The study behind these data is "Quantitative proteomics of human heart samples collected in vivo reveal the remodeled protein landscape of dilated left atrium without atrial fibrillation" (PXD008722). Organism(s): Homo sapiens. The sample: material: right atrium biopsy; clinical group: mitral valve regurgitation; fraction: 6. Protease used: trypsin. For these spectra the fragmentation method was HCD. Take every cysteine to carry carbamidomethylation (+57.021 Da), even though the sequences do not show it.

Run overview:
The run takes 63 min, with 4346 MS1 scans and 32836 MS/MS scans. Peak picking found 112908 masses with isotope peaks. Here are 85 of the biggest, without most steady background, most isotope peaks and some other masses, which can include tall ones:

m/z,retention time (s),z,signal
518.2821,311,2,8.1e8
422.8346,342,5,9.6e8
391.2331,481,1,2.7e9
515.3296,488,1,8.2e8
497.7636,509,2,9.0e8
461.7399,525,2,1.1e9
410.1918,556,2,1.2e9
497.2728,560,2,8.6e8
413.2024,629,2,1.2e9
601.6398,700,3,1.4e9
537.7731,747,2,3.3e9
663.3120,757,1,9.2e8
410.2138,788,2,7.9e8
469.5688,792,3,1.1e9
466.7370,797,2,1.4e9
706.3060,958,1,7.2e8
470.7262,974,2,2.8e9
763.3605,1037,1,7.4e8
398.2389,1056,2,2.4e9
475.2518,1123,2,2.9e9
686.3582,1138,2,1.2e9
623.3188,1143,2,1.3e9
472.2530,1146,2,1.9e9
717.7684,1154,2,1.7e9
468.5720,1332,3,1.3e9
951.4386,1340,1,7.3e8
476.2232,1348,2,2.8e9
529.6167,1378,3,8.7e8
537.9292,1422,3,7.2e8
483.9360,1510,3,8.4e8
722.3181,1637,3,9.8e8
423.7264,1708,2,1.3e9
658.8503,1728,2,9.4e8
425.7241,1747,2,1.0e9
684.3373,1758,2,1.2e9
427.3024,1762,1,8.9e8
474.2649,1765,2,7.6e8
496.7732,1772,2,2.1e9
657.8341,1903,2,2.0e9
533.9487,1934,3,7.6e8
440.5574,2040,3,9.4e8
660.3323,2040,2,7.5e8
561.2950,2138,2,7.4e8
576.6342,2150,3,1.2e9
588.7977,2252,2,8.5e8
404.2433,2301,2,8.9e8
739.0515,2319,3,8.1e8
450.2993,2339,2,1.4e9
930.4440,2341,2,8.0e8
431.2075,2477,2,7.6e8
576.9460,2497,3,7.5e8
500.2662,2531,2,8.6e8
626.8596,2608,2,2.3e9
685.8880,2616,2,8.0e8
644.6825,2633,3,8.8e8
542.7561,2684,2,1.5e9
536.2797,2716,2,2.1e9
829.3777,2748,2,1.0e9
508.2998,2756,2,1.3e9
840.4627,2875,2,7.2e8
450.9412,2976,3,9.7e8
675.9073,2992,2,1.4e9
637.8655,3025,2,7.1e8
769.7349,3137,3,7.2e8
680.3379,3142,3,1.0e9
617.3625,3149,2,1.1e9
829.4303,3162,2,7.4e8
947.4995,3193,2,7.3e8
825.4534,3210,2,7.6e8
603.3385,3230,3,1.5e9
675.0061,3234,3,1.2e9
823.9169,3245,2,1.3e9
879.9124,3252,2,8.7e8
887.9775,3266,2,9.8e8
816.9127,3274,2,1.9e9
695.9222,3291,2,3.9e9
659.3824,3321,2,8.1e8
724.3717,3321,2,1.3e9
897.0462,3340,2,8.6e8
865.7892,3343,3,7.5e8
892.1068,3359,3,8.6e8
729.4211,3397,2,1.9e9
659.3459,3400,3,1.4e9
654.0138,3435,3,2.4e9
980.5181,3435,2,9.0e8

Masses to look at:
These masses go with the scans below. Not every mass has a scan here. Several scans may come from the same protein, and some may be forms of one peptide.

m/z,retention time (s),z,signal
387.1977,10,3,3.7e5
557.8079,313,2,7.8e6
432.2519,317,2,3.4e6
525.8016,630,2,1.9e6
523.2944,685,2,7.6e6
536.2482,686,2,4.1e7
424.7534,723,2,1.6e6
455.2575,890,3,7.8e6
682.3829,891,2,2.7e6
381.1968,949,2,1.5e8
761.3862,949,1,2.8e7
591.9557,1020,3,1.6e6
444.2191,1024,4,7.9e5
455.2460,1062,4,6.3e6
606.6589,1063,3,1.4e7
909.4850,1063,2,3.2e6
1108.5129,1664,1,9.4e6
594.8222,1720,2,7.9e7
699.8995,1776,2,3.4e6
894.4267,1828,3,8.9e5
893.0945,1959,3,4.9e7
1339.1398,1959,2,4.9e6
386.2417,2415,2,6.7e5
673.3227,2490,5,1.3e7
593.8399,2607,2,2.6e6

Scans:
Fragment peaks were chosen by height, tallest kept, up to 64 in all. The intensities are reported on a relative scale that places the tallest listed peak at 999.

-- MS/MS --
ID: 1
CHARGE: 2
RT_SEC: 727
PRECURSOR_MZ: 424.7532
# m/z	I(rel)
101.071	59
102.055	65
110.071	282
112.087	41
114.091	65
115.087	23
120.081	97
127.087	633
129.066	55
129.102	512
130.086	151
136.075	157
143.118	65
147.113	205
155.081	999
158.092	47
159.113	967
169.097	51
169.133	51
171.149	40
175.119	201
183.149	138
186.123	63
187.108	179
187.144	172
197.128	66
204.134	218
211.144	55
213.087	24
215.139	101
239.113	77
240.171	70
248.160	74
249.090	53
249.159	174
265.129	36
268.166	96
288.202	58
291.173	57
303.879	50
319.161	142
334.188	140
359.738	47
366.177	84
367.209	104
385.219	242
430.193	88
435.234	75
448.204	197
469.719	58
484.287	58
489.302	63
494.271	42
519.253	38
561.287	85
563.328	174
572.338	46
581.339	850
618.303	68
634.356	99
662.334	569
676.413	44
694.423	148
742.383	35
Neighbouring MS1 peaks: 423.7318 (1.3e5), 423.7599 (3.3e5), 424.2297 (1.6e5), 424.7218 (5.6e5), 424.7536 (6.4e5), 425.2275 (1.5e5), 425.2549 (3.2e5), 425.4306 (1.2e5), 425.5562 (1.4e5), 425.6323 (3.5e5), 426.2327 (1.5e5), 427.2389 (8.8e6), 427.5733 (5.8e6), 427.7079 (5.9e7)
Leading candidate: GPLPVHTK
Est. probability: 0.99
Other possibilities: none close
From: Isoform 2 of NADH dehydrogenase [ubiquinone] flavoprotein 3, mitochondrial (NDUFV3, P56181-2)
Interpreted peaks:
imm(H) 110.071
a(2) 127.087
y(1)-H2O 129.102
y(1)-NH3 130.086
y(1) 147.113
b(2) 155.081
internal PV-CO 169.133
internal PL-CO 183.149
internal PV 197.128
internal PL 211.144
internal HT 239.113
a(3) 240.171
y(2) 248.160
b(3) 268.166
y(5)(2+) 291.173
internal PVH 334.188
y(3)-H2O 367.209
y(3) 385.219
internal PVHT 435.234
y(4) 484.287
y(5)-H2O 563.328
y(5) 581.339
y(6)-H2O 676.413
y(6) 694.423

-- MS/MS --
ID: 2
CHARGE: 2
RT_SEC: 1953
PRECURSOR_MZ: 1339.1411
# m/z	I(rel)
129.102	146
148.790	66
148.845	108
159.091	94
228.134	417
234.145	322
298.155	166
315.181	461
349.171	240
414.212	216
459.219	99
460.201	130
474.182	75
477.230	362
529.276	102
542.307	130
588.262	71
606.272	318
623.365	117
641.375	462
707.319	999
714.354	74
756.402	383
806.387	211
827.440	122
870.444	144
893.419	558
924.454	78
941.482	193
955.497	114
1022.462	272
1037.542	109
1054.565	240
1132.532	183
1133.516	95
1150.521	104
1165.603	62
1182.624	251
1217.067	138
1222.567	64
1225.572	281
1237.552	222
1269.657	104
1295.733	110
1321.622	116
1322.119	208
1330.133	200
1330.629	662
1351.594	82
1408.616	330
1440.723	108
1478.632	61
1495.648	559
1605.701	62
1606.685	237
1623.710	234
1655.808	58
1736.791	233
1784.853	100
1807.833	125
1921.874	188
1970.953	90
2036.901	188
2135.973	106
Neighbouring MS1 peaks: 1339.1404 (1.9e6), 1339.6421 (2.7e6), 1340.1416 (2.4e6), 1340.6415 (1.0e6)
Leading candidate: VQWKVDNALQSGNSQESVTEQDSK
Est. probability: 0.99
Other possibilities: none close
From: Immunoglobulin kappa light chain (P0DOX7) (or a close relative)
Interpreted peaks:
y(1)-H2O 129.102
imm(W) 159.091
b(2) 228.134
y(2) 234.145
internal WK 315.181
y(3) 349.171
b(3) 414.212
y(4)-H2O 459.219
y(4)-NH3 460.201
internal TEQD 474.182
y(4) 477.230
internal WKVD 529.276
b(4) 542.307
y(5)-H2O 588.262
y(5) 606.272
b(5)-H2O 623.365
b(5) 641.375
y(6) 707.319
b(6) 756.402
y(7) 806.387
b(7) 870.444
y(8) 893.419
b(8)-NH3 924.454
b(8) 941.482
y(9) 1022.462
b(9)-NH3 1037.542
b(9) 1054.565
y(21)(2+) 1132.532
y(10) 1150.521
b(10)-NH3 1165.603
b(10) 1182.624
y(22)-NH3(2+) 1217.067
b(22)(2+) 1222.567
y(22)(2+) 1225.572
y(11) 1237.552
b(11) 1269.657
precursor-H2O(2+) 1330.133
precursor-NH3(2+) 1330.629
y(12) 1351.594
y(13) 1408.616
b(13) 1440.723
y(14)-NH3 1478.632
y(14) 1495.648
y(15)-H2O 1605.701
y(15)-NH3 1606.685
y(15) 1623.710
b(15) 1655.808
y(16) 1736.791
b(16) 1784.853
y(17) 1807.833
y(18) 1921.874
b(18) 1970.953
y(19) 2036.901
y(20) 2135.973

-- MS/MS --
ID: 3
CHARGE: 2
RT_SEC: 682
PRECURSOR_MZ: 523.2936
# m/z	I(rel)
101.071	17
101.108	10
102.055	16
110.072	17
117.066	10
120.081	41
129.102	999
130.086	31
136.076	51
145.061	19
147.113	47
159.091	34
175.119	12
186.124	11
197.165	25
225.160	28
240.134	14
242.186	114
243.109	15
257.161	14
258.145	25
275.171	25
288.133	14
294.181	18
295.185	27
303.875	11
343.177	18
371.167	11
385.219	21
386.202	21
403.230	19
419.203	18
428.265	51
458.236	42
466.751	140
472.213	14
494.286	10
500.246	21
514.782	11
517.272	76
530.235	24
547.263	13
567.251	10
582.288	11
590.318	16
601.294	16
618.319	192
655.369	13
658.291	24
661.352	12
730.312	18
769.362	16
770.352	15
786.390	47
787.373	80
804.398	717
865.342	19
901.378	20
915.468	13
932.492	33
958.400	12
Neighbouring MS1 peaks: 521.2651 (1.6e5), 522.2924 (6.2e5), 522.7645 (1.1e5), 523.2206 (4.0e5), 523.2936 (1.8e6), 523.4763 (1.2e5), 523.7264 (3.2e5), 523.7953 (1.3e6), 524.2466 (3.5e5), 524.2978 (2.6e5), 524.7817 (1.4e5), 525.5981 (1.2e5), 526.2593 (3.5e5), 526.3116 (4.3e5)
Leading candidate: LKWTNQQK
Est. probability: 0.99
Other possibilities: none close
From: Complement factor H-related protein 2 (CFHR2, P36980)
Interpreted peaks:
imm(Q) 101.071
imm(K) 101.108
y(1)-H2O 129.102
y(1)-NH3 130.086
y(1) 147.113
imm(W) 159.091
b(2)-NH3 225.160
b(2) 242.186
internal NQ 243.109
y(2)-H2O 257.161
y(2)-NH3 258.145
y(2) 275.171
internal WT 288.133
internal NQQ 371.167
y(3)-H2O 385.219
y(3)-NH3 386.202
y(3) 403.230
b(3) 428.265
y(7)-NH3(2+) 458.236
y(7)(2+) 466.751
internal TNQQ 472.213
y(4)-NH3 500.246
precursor-NH3(2+) 514.782
y(4) 517.272
internal WTNQ 530.235
y(5)-NH3 601.294
y(5) 618.319
y(6)-H2O 786.390
y(6)-NH3 787.373
y(6) 804.398
y(7)-NH3 915.468
y(7) 932.492

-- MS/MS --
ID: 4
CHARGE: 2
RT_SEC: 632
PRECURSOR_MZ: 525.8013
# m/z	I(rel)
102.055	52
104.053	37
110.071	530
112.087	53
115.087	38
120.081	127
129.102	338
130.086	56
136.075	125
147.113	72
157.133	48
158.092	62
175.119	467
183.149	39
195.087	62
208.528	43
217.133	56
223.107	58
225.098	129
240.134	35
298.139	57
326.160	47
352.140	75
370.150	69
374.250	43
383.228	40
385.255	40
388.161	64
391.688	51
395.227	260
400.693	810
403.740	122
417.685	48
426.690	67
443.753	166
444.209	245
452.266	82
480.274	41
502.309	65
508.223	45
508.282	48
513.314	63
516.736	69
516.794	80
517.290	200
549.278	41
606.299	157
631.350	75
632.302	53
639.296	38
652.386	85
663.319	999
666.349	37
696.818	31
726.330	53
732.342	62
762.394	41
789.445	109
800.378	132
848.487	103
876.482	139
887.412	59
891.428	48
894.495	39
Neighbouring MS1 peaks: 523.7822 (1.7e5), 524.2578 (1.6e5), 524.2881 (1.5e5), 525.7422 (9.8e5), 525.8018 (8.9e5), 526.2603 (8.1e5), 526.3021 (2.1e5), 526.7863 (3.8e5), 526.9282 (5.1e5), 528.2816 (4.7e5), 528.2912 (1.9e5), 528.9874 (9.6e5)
Leading candidate: FPHRQPLR
Est. probability: 0.98
Other possibilities: none close
From: Large ribosomal subunit protein mL38 (MRPL38, Q96DV4)
Interpreted peaks:
imm(H) 110.071
imm(R-NH3) 112.087
imm(F) 120.081
y(1)-NH3 158.092
y(1) 175.119
a(2) 217.133
y(3) 385.255
y(6)-NH3(2+) 395.227
y(6)(2+) 403.740
y(7)-NH3(2+) 443.753
y(7)(2+) 452.266
y(4) 513.314
precursor-H2O(2+) 516.794
precursor-NH3(2+) 517.290
y(5)-NH3 652.386
b(5) 666.349
y(6)-NH3 789.445
a(7) 848.487
b(7) 876.482
Likely co-fragmented peptide: YSHGGTSWR (2+), giving b(3) 388.161, y(4) 549.278, y(5) 606.299, y(6) 663.319, y(7) 800.378, y(8) 887.412

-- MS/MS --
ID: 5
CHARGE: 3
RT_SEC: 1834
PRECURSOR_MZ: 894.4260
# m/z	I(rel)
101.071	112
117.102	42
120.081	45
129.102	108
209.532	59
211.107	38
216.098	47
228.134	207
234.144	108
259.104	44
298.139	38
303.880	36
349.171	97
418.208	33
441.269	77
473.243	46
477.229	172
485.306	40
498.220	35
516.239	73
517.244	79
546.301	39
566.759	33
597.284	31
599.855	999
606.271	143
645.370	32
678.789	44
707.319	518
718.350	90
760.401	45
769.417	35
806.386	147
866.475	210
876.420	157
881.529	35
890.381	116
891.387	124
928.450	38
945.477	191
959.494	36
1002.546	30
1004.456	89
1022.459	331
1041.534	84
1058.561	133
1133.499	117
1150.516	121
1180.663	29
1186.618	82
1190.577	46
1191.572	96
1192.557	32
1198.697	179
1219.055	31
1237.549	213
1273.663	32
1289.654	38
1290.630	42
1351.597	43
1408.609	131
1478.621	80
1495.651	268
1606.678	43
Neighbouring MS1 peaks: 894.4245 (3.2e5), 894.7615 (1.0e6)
Relative to scan 2, this peptide measures about 3.99 Da heavier. Shared peaks include that scan's y(6), y(7), y(9), y(10), y(11), y(12), y(13) and y(14). Moved by the same mass: scan 2's b(3) to 418.208, b(4) to 546.301, b(5) to 645.370, b(6) to 760.401, b(8) to 945.477.
Leading candidate: VQW(+3.99)KVDNALQSGNSQESVTEQDSK
Est. probability: 0.90
Other possibilities: none close
From: Immunoglobulin kappa light chain (P0DOX7) (or a close relative)
Interpreted peaks:
imm(Q) 101.071
y(1)-H2O 129.102
b(2)-NH3 211.107
internal QS 216.098
b(2) 228.134
y(2) 234.144
internal SGN 259.104
y(3) 349.171
b(3) 418.208
b(8)(2+) 473.243
y(4) 477.229
b(4) 546.301
y(10)-H2O(2+) 566.759
y(5) 606.271
b(5) 645.370
y(6) 707.319
b(6) 760.401
y(7) 806.386
b(8)-NH3 928.450
b(8) 945.477
y(9)-H2O 1004.456
y(9) 1022.459
b(9)-NH3 1041.534
b(9) 1058.561
y(10)-NH3 1133.499
y(10) 1150.516
b(10) 1186.618
y(22)-NH3(2+) 1219.055
y(11) 1237.549
b(11) 1273.663
y(12) 1351.597
y(13) 1408.609
y(14)-NH3 1478.621
y(14) 1495.651
y(15)-NH3 1606.678

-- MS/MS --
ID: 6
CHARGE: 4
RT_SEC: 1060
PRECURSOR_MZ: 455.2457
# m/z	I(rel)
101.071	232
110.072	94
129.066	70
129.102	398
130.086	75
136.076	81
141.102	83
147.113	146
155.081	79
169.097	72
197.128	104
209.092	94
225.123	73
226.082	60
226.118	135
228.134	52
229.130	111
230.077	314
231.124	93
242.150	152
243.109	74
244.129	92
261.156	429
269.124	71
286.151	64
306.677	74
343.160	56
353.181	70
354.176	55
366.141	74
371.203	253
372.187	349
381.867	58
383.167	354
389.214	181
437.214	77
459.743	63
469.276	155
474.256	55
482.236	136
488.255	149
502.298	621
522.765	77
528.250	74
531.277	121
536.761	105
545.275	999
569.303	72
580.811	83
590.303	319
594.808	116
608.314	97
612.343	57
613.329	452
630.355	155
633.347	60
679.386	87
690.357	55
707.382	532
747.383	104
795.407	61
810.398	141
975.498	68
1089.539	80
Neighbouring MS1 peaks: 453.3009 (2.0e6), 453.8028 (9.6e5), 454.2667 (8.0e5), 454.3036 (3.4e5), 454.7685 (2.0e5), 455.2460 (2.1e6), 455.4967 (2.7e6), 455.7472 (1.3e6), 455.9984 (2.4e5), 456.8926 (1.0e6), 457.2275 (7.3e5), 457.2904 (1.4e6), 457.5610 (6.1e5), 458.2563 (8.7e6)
Leading candidate: DNIKHVPGGGNVQIQNK
Est. probability: 0.99
Other possibilities: none close
From: Microtubule-associated protein 4 (MAP4, P27816)
Interpreted peaks:
imm(Q) 101.071
imm(H) 110.072
y(1)-H2O 129.102
y(1)-NH3 130.086
y(1) 147.113
internal PG 155.081
internal VP 197.128
internal NI 228.134
b(2) 230.077
internal QI 242.150
internal QN 243.109
y(2)-NH3 244.129
y(2) 261.156
internal PGGG 269.124
b(3) 343.160
y(3)-H2O 371.203
y(3)-NH3 372.187
internal PGGGN 383.167
y(3) 389.214
b(9)(2+) 459.743
internal VQIQ 469.276
internal PGGGNV 482.236
b(10)(2+) 488.255
y(4) 502.298
b(11)-NH3(2+) 536.761
b(11)(2+) 545.275
b(5)-H2O 590.303
b(12)(2+) 594.808
b(5) 608.314
y(5)-NH3 613.329
y(5) 630.355
a(6) 679.386
b(6)-NH3 690.357
b(6) 707.382
b(10) 975.498
b(11) 1089.539

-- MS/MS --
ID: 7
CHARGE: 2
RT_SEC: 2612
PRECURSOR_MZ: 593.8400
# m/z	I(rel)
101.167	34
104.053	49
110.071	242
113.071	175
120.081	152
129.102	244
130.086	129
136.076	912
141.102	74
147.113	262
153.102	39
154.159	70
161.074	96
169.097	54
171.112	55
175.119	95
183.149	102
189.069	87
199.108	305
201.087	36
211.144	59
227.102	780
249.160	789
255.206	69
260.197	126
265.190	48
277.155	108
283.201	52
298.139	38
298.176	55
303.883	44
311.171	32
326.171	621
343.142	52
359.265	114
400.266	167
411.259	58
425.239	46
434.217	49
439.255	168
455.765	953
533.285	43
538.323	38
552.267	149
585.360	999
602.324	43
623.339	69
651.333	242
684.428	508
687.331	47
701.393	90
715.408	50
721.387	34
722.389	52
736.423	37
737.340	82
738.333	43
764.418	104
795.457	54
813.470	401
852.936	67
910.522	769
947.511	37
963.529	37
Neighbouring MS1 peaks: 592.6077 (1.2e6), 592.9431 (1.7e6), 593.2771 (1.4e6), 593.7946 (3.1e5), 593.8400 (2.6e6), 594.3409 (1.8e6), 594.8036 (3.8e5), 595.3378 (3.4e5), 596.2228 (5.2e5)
Leading candidate: LYPEVPEVLK
Est. probability: 0.99
Other possibilities: none close
From: Magnesium-dependent phosphatase 1 (MDP1, Q86V88)
Interpreted peaks:
y(1)-H2O 129.102
y(1)-NH3 130.086
imm(Y) 136.076
y(1) 147.113
internal PE-CO 199.108
internal PE 227.102
a(2) 249.160
y(2) 260.197
b(2) 277.155
internal PEV 326.171
y(3) 359.265
internal VPEV 425.239
internal PEVL 439.255
y(8)(2+) 455.765
internal PEVPE 552.267
y(5) 585.360
b(5) 602.324
internal PEVPEV 651.333
y(6) 684.428
y(7)-H2O 795.457
y(7) 813.470
y(8) 910.522

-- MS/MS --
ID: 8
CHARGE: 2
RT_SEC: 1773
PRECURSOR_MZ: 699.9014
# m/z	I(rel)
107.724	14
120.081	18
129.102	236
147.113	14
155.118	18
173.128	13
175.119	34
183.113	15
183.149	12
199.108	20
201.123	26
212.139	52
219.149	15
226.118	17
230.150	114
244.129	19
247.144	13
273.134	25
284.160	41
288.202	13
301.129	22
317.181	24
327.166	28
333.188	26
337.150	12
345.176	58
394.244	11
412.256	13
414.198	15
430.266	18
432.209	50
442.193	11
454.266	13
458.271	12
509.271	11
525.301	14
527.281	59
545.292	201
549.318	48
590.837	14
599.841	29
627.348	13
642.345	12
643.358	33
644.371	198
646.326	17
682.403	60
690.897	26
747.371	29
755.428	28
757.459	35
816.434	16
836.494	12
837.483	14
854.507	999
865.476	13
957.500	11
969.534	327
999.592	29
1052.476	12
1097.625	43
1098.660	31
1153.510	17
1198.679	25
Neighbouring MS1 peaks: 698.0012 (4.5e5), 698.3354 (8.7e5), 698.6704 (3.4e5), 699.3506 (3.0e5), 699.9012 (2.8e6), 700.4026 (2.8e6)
Leading candidate: LSTKDPLPTIASR
Est. probability: 0.99
Other possibilities: none close
From: Large ribosomal subunit protein mL37 (MRPL37, Q9BZE1)
Interpreted peaks:
a(2) 173.128
y(1) 175.119
b(2)-H2O 183.113
internal PT 199.108
b(2) 201.123
internal TK-H2O 212.139
internal TK 230.150
internal KD 244.129
b(3)-H2O 284.160
internal STK 317.181
internal TKD-H2O 327.166
y(3) 333.188
internal TKD 345.176
b(4)-H2O 412.256
b(4) 430.266
internal STKD 432.209
internal KDPL 454.266
b(10)-NH3(2+) 525.301
b(5)-H2O 527.281
b(5) 545.292
y(10)(2+) 549.318
y(11)-H2O(2+) 590.837
y(11)(2+) 599.841
y(6)-NH3 627.348
b(6) 642.345
y(12)(2+) 643.358
y(6) 644.371
precursor-H2O(2+) 690.897
b(7) 755.428
y(7) 757.459
y(8)-H2O 836.494
y(8)-NH3 837.483
y(8) 854.507
y(9) 969.534
y(10) 1097.625
y(11) 1198.679

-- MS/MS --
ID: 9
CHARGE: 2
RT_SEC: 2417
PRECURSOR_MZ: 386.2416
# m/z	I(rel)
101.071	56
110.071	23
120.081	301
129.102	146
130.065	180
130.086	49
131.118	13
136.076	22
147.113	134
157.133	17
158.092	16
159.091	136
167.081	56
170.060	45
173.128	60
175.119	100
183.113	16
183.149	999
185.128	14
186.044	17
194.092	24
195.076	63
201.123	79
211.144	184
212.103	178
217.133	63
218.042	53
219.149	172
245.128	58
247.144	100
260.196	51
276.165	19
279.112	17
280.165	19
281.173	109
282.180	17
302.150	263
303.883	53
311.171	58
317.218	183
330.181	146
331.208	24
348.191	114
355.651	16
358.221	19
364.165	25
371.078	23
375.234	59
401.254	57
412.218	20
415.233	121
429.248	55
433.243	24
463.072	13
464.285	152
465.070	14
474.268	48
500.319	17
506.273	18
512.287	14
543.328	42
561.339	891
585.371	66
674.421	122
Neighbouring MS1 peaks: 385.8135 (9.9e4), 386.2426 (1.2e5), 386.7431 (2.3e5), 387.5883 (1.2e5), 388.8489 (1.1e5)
Leading candidate: PLPFGLK
Est. probability: 0.99
Other possibilities: none close
From: Tyrosine-protein phosphatase non-receptor type 21 (PTPN21, Q16825)
Interpreted peaks:
imm(F) 120.081
y(1)-H2O 129.102
y(1)-NH3 130.086
y(1) 147.113
a(2) 183.149
b(2) 211.144
internal PF-CO 217.133
internal PF 245.128
y(2) 260.196
y(5)(2+) 281.173
internal PFG 302.150
y(3) 317.218
internal LPFG 415.233
y(4) 464.285
b(5) 512.287
y(5) 561.339
y(6) 674.421

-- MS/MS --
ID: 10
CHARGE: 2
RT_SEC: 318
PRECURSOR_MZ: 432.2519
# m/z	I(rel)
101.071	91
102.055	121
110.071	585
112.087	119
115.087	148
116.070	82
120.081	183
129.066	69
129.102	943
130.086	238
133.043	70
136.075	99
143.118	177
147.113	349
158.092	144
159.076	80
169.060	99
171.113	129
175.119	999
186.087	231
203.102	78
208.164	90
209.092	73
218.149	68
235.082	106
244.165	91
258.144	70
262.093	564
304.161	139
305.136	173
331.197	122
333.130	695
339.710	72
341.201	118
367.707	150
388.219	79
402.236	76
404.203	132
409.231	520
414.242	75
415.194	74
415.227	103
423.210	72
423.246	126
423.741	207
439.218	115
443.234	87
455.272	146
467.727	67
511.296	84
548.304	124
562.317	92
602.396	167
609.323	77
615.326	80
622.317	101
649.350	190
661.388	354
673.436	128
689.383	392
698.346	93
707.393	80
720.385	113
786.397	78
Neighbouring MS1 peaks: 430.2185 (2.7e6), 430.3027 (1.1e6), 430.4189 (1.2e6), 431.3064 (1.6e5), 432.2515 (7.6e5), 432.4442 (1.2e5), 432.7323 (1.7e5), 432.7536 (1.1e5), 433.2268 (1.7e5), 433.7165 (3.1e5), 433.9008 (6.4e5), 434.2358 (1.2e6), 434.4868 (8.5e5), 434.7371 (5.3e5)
Leading candidate: no reliable match

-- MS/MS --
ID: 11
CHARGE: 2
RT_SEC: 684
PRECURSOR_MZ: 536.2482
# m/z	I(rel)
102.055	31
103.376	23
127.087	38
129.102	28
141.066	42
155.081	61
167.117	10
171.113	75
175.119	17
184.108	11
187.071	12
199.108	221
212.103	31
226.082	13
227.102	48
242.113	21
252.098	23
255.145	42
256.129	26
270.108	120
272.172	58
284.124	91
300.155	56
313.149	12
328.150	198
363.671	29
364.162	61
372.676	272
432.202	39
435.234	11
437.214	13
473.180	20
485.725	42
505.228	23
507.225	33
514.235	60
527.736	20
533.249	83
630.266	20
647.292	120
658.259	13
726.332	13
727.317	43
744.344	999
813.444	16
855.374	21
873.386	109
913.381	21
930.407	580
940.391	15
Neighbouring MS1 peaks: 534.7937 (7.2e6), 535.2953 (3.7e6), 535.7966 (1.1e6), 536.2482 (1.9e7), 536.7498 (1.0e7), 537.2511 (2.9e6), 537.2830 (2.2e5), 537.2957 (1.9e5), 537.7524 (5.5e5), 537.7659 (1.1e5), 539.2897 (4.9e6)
Leading candidate: unknown

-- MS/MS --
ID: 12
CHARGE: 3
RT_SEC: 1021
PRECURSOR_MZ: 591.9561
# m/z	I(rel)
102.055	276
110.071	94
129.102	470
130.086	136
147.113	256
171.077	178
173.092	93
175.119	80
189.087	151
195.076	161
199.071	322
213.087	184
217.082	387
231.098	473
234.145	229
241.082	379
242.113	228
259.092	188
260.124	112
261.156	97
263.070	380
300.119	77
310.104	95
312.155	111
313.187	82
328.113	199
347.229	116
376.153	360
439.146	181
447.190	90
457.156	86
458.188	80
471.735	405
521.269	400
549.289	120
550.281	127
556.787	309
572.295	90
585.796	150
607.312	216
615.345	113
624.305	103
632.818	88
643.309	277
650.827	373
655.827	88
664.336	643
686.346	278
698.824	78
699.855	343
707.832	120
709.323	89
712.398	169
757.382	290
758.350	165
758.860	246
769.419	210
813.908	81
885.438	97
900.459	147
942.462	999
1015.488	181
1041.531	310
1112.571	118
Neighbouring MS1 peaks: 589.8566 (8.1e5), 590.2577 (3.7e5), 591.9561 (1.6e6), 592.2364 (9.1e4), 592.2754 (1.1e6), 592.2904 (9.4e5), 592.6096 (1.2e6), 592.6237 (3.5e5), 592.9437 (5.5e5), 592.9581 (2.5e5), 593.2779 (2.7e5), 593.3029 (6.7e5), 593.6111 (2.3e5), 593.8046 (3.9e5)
Leading candidate: M(+15.99)DLAPSKDMGPPKENK
Est. probability: 0.99
Other possibilities: none close
From: Microtubule-associated protein 4 (MAP4, P27816)
Interpreted peaks:
imm(E) 102.055
y(1)-H2O 129.102
y(1)-NH3 130.086
y(1) 147.113
b(2)-CH4SO 199.071
y(2) 261.156
b(2) 263.070
b(3)-CH4SO 312.155
internal PSK 313.187
b(3) 376.153
b(4) 447.190
y(10)(2+) 572.295
y(5) 615.345
y(12)-NH3(2+) 655.827
y(12)(2+) 664.336
y(13)(2+) 699.855
y(6) 712.398
y(7) 769.419
y(15)(2+) 813.908
y(8) 900.459
y(9) 1015.488
Likely co-fragmented peptide: EESESTAVGQAHSDISK (3+), giving y(2) 234.145, b(2) 259.092, y(3) 347.229, y(5) 549.289, y(6) 686.346, y(7) 757.382, y(8) 885.438, y(9) 942.462, y(10) 1041.531, y(11) 1112.571

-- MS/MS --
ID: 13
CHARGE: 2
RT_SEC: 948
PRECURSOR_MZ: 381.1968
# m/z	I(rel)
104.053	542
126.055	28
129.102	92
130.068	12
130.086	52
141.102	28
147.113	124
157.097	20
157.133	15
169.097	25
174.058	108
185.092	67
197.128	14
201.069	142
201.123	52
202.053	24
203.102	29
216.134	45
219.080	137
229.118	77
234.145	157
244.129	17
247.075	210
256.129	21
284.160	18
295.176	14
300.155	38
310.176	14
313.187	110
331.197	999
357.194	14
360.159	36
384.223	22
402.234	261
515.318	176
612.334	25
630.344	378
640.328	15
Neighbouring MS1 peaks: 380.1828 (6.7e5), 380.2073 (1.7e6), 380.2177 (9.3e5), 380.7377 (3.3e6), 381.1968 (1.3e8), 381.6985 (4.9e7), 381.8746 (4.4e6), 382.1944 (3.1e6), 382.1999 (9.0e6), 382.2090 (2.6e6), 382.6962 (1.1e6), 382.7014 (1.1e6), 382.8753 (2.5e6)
Leading candidate: MDLAPSK
Est. probability: 0.99
Other possibilities: none close
From: Microtubule-associated protein 4 (MAP4, P27816)
Interpreted peaks:
imm(M) 104.053
y(1)-H2O 129.102
y(1)-NH3 130.086
internal AP-CO 141.102
y(1) 147.113
internal PS-CO 157.097
internal AP 169.097
internal PS 185.092
internal DL-CO 201.123
y(2)-H2O 216.134
a(2) 219.080
internal DL 229.118
y(2) 234.145
b(2) 247.075
internal APS 256.129
internal DLA 300.155
y(3)-H2O 313.187
y(3) 331.197
b(3) 360.159
y(4)-H2O 384.223
y(4) 402.234
y(5) 515.318
y(6)-H2O 612.334
y(6) 630.344

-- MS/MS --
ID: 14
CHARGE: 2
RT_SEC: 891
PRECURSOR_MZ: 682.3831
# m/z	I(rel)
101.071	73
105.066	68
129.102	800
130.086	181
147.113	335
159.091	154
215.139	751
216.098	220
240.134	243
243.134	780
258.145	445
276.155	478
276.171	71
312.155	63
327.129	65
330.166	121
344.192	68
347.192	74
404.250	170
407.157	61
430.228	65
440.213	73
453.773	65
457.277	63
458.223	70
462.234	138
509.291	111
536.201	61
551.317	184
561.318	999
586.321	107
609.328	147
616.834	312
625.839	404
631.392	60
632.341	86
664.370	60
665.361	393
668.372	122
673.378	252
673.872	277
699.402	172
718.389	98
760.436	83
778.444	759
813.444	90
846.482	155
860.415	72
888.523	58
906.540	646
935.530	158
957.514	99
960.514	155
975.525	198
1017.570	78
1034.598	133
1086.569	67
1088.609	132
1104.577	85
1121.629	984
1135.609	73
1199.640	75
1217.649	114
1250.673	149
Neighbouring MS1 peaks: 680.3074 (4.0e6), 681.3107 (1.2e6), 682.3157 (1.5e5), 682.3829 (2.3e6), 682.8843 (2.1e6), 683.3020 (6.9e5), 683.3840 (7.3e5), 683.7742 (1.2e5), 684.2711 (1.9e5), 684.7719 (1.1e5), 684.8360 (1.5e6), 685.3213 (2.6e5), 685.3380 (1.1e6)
Leading candidate: IESQKLNFKEK
Est. probability: 0.99
Other possibilities: none close
From: Microtubule-associated protein 4 (MAP4, P27816)
Interpreted peaks:
imm(Q) 101.071
y(1)-H2O 129.102
y(1)-NH3 130.086
y(1) 147.113
a(2) 215.139
internal SQ 216.098
b(2) 243.134
y(2)-H2O 258.145
y(2) 276.155
internal FK 276.171
b(3)-H2O 312.155
b(3) 330.166
internal SQK 344.192
y(3) 404.250
a(4) 430.228
b(4)-H2O 440.213
y(7)(2+) 453.773
internal SQKL 457.277
b(4) 458.223
y(8)-NH3(2+) 509.291
y(4) 551.317
y(9)(2+) 561.318
b(5) 586.321
b(10)(2+) 609.328
y(10)-H2O(2+) 616.834
y(10)(2+) 625.839
y(5) 665.361
precursor-H2O(2+) 673.378
precursor-NH3(2+) 673.872
b(6) 699.402
y(6)-H2O 760.436
y(6) 778.444
b(7) 813.444
y(7)-H2O 888.523
y(7) 906.540
b(8) 960.514
y(8)-NH3 1017.570
y(8) 1034.598
b(9) 1088.609
y(9) 1121.629
b(10)-H2O 1199.640
b(10) 1217.649
y(10) 1250.673

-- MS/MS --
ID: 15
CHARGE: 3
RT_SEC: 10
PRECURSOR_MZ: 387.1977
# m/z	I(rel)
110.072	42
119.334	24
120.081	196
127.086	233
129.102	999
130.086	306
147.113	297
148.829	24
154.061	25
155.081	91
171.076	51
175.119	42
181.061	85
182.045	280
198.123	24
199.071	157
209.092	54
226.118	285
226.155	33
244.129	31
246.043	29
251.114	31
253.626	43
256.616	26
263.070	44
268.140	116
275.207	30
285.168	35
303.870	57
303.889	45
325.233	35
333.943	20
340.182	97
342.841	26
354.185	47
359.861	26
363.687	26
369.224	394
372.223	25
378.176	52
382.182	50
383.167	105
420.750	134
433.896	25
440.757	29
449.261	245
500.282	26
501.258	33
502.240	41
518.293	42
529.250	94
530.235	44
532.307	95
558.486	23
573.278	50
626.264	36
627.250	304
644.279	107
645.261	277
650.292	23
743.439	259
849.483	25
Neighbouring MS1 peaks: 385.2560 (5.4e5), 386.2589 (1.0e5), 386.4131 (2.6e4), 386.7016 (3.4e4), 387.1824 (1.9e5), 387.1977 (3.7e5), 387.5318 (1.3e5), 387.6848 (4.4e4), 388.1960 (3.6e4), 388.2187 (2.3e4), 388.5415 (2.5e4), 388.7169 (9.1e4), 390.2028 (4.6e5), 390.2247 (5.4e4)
Leading candidate: DM(+15.99)GPPKENKK
Est. probability: 0.99
Other possibilities: none close
From: Microtubule-associated protein 4 (MAP4, P27816)
Interpreted peaks:
y(1)-H2O 129.102
y(1)-NH3 130.086
y(1) 147.113
b(2)-CH4SO 199.071
b(2) 263.070
y(2) 275.207
y(6)(2+) 372.223
y(7)(2+) 420.750
y(8)(2+) 449.261
y(4)-H2O 500.282
y(4) 518.293
y(6) 743.439

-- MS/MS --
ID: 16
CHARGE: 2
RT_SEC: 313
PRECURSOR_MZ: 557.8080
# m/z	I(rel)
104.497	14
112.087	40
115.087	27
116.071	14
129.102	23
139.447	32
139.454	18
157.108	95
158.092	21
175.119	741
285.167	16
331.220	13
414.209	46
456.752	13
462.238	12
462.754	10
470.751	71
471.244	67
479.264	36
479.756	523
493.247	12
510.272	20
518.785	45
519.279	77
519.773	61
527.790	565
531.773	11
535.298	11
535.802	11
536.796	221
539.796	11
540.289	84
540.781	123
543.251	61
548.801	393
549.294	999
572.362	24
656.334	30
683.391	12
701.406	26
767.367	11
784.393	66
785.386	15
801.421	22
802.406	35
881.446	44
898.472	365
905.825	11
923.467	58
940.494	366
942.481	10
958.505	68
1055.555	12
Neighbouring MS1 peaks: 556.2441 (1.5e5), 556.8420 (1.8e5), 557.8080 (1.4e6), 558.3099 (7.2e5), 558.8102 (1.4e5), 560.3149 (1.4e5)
Leading candidate: RQEELQRR
Est. probability: 0.99
Other possibilities: none close
From: Cytochrome c oxidase assembly factor 4 homolog, mitochondrial (COA4, Q9NYJ1)
Interpreted peaks:
imm(R-NH3) 112.087
y(1)-H2O 157.108
y(1)-NH3 158.092
y(1) 175.119
b(2) 285.167
y(2) 331.220
b(3) 414.209
b(7)-NH3(2+) 462.238
b(7)(2+) 470.751
y(7)-NH3(2+) 471.244
y(7)(2+) 479.756
b(4) 543.251
precursor-H2O(2+) 548.801
precursor-NH3(2+) 549.294
y(4) 572.362
b(5) 656.334
y(5)-H2O 683.391
y(5) 701.406
b(6)-NH3 767.367
b(6) 784.393
b(7)-NH3 923.467
b(7) 940.494
y(7) 958.505

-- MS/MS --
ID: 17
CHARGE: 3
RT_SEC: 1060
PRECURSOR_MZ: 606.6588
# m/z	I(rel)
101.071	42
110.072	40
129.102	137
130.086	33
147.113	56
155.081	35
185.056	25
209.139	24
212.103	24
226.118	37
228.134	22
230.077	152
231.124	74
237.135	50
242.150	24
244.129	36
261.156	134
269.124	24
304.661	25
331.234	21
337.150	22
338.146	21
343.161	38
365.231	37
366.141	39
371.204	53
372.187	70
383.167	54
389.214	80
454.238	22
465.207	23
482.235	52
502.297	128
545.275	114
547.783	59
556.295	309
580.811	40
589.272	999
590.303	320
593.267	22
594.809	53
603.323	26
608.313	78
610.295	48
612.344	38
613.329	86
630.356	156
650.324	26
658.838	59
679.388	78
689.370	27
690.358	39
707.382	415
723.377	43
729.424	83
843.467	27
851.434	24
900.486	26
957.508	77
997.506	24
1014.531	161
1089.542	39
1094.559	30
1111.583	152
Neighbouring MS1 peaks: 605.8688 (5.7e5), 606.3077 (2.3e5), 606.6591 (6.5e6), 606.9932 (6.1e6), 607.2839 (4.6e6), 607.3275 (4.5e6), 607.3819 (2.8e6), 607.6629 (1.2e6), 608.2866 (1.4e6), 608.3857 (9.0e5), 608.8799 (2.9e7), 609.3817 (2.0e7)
Same neutral mass as scan 6, in a different charge state and at about the same time. The peaks in common include that scan's b(11), b(11)(2+), b(12)(2+), y(1), y(2), y(3), y(4) and y(5).
Leading candidate: DNIKHVPGGGNVQIQNK
Est. probability: 0.99
Other possibilities: none close
From: Microtubule-associated protein 4 (MAP4, P27816)
Interpreted peaks:
imm(Q) 101.071
imm(H) 110.072
y(1)-H2O 129.102
y(1)-NH3 130.086
y(1) 147.113
internal PG 155.081
internal HV-CO 209.139
internal PGG 212.103
internal NI 228.134
b(2) 230.077
internal HV 237.135
internal QI 242.150
y(2)-NH3 244.129
y(2) 261.156
internal PGGG 269.124
b(5)(2+) 304.661
b(3) 343.161
internal KHV 365.231
y(3)-H2O 371.204
y(3)-NH3 372.187
internal PGGGN 383.167
y(3) 389.214
internal PGGGNV 482.235
y(4) 502.297
b(11)(2+) 545.275
y(11)-NH3(2+) 547.783
y(11)(2+) 556.295
b(5)-H2O 590.303
b(12)(2+) 594.809
b(5) 608.313
y(5)-NH3 613.329
y(5) 630.356
b(13)-NH3(2+) 650.324
b(13)(2+) 658.838
a(6) 679.388
b(6)-H2O 689.370
b(6)-NH3 690.358
b(6) 707.382
y(6) 729.424
y(7) 843.467
y(8) 900.486
y(9) 957.508
y(10)-NH3 997.506
y(10) 1014.531
b(11) 1089.542
y(11)-NH3 1094.559
y(11) 1111.583

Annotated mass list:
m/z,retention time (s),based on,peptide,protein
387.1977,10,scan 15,DM(+15.99)GPPKENKK,MAP4
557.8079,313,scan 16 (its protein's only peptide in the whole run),RQEELQRR,COA4 (rests on one peptide)
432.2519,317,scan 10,unknown,-
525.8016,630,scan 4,FPHRQPLR,MRPL38
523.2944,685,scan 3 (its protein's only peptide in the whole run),LKWTNQQK,CFHR2 (rests on one peptide)
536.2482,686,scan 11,unknown,-
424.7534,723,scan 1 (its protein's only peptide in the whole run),GPLPVHTK,NDUFV3 (rests on one peptide)
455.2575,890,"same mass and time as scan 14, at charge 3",IESQKLNFKEK,MAP4
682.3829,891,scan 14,IESQKLNFKEK,MAP4
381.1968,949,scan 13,MDLAPSK,MAP4
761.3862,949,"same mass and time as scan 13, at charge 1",MDLAPSK,MAP4
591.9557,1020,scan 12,M(+15.99)DLAPSKDMGPPKENK,MAP4
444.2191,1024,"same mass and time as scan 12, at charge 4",M(+15.99)DLAPSKDMGPPKENK,MAP4
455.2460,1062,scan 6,DNIKHVPGGGNVQIQNK,MAP4
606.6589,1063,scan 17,DNIKHVPGGGNVQIQNK,MAP4
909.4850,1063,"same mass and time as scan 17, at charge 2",DNIKHVPGGGNVQIQNK,MAP4
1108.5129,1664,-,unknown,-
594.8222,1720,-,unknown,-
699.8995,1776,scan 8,LSTKDPLPTIASR,MRPL37
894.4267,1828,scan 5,VQW(+3.99)KVDNALQSGNSQESVTEQDSK,Immunoglobulin kappa light chain (P0DOX7) (or a close relative)
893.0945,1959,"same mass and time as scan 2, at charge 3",VQWKVDNALQSGNSQESVTEQDSK,Immunoglobulin kappa light chain (P0DOX7) (or a close relative)
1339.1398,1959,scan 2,VQWKVDNALQSGNSQESVTEQDSK,Immunoglobulin kappa light chain (P0DOX7) (or a close relative)
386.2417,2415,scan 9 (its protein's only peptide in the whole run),PLPFGLK,PTPN21 (rests on one peptide)
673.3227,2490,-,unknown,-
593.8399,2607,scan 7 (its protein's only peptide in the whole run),LYPEVPEVLK,MDP1 (rests on one peptide)

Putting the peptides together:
- Scans 6, 12, 13, 14, 15 and 17: 5 peptides of Microtubule-associated protein 4 (MAP4, P27816). These scans cover residues 362-378, 1012-1028 and 1056-1066 of its 1152 residues.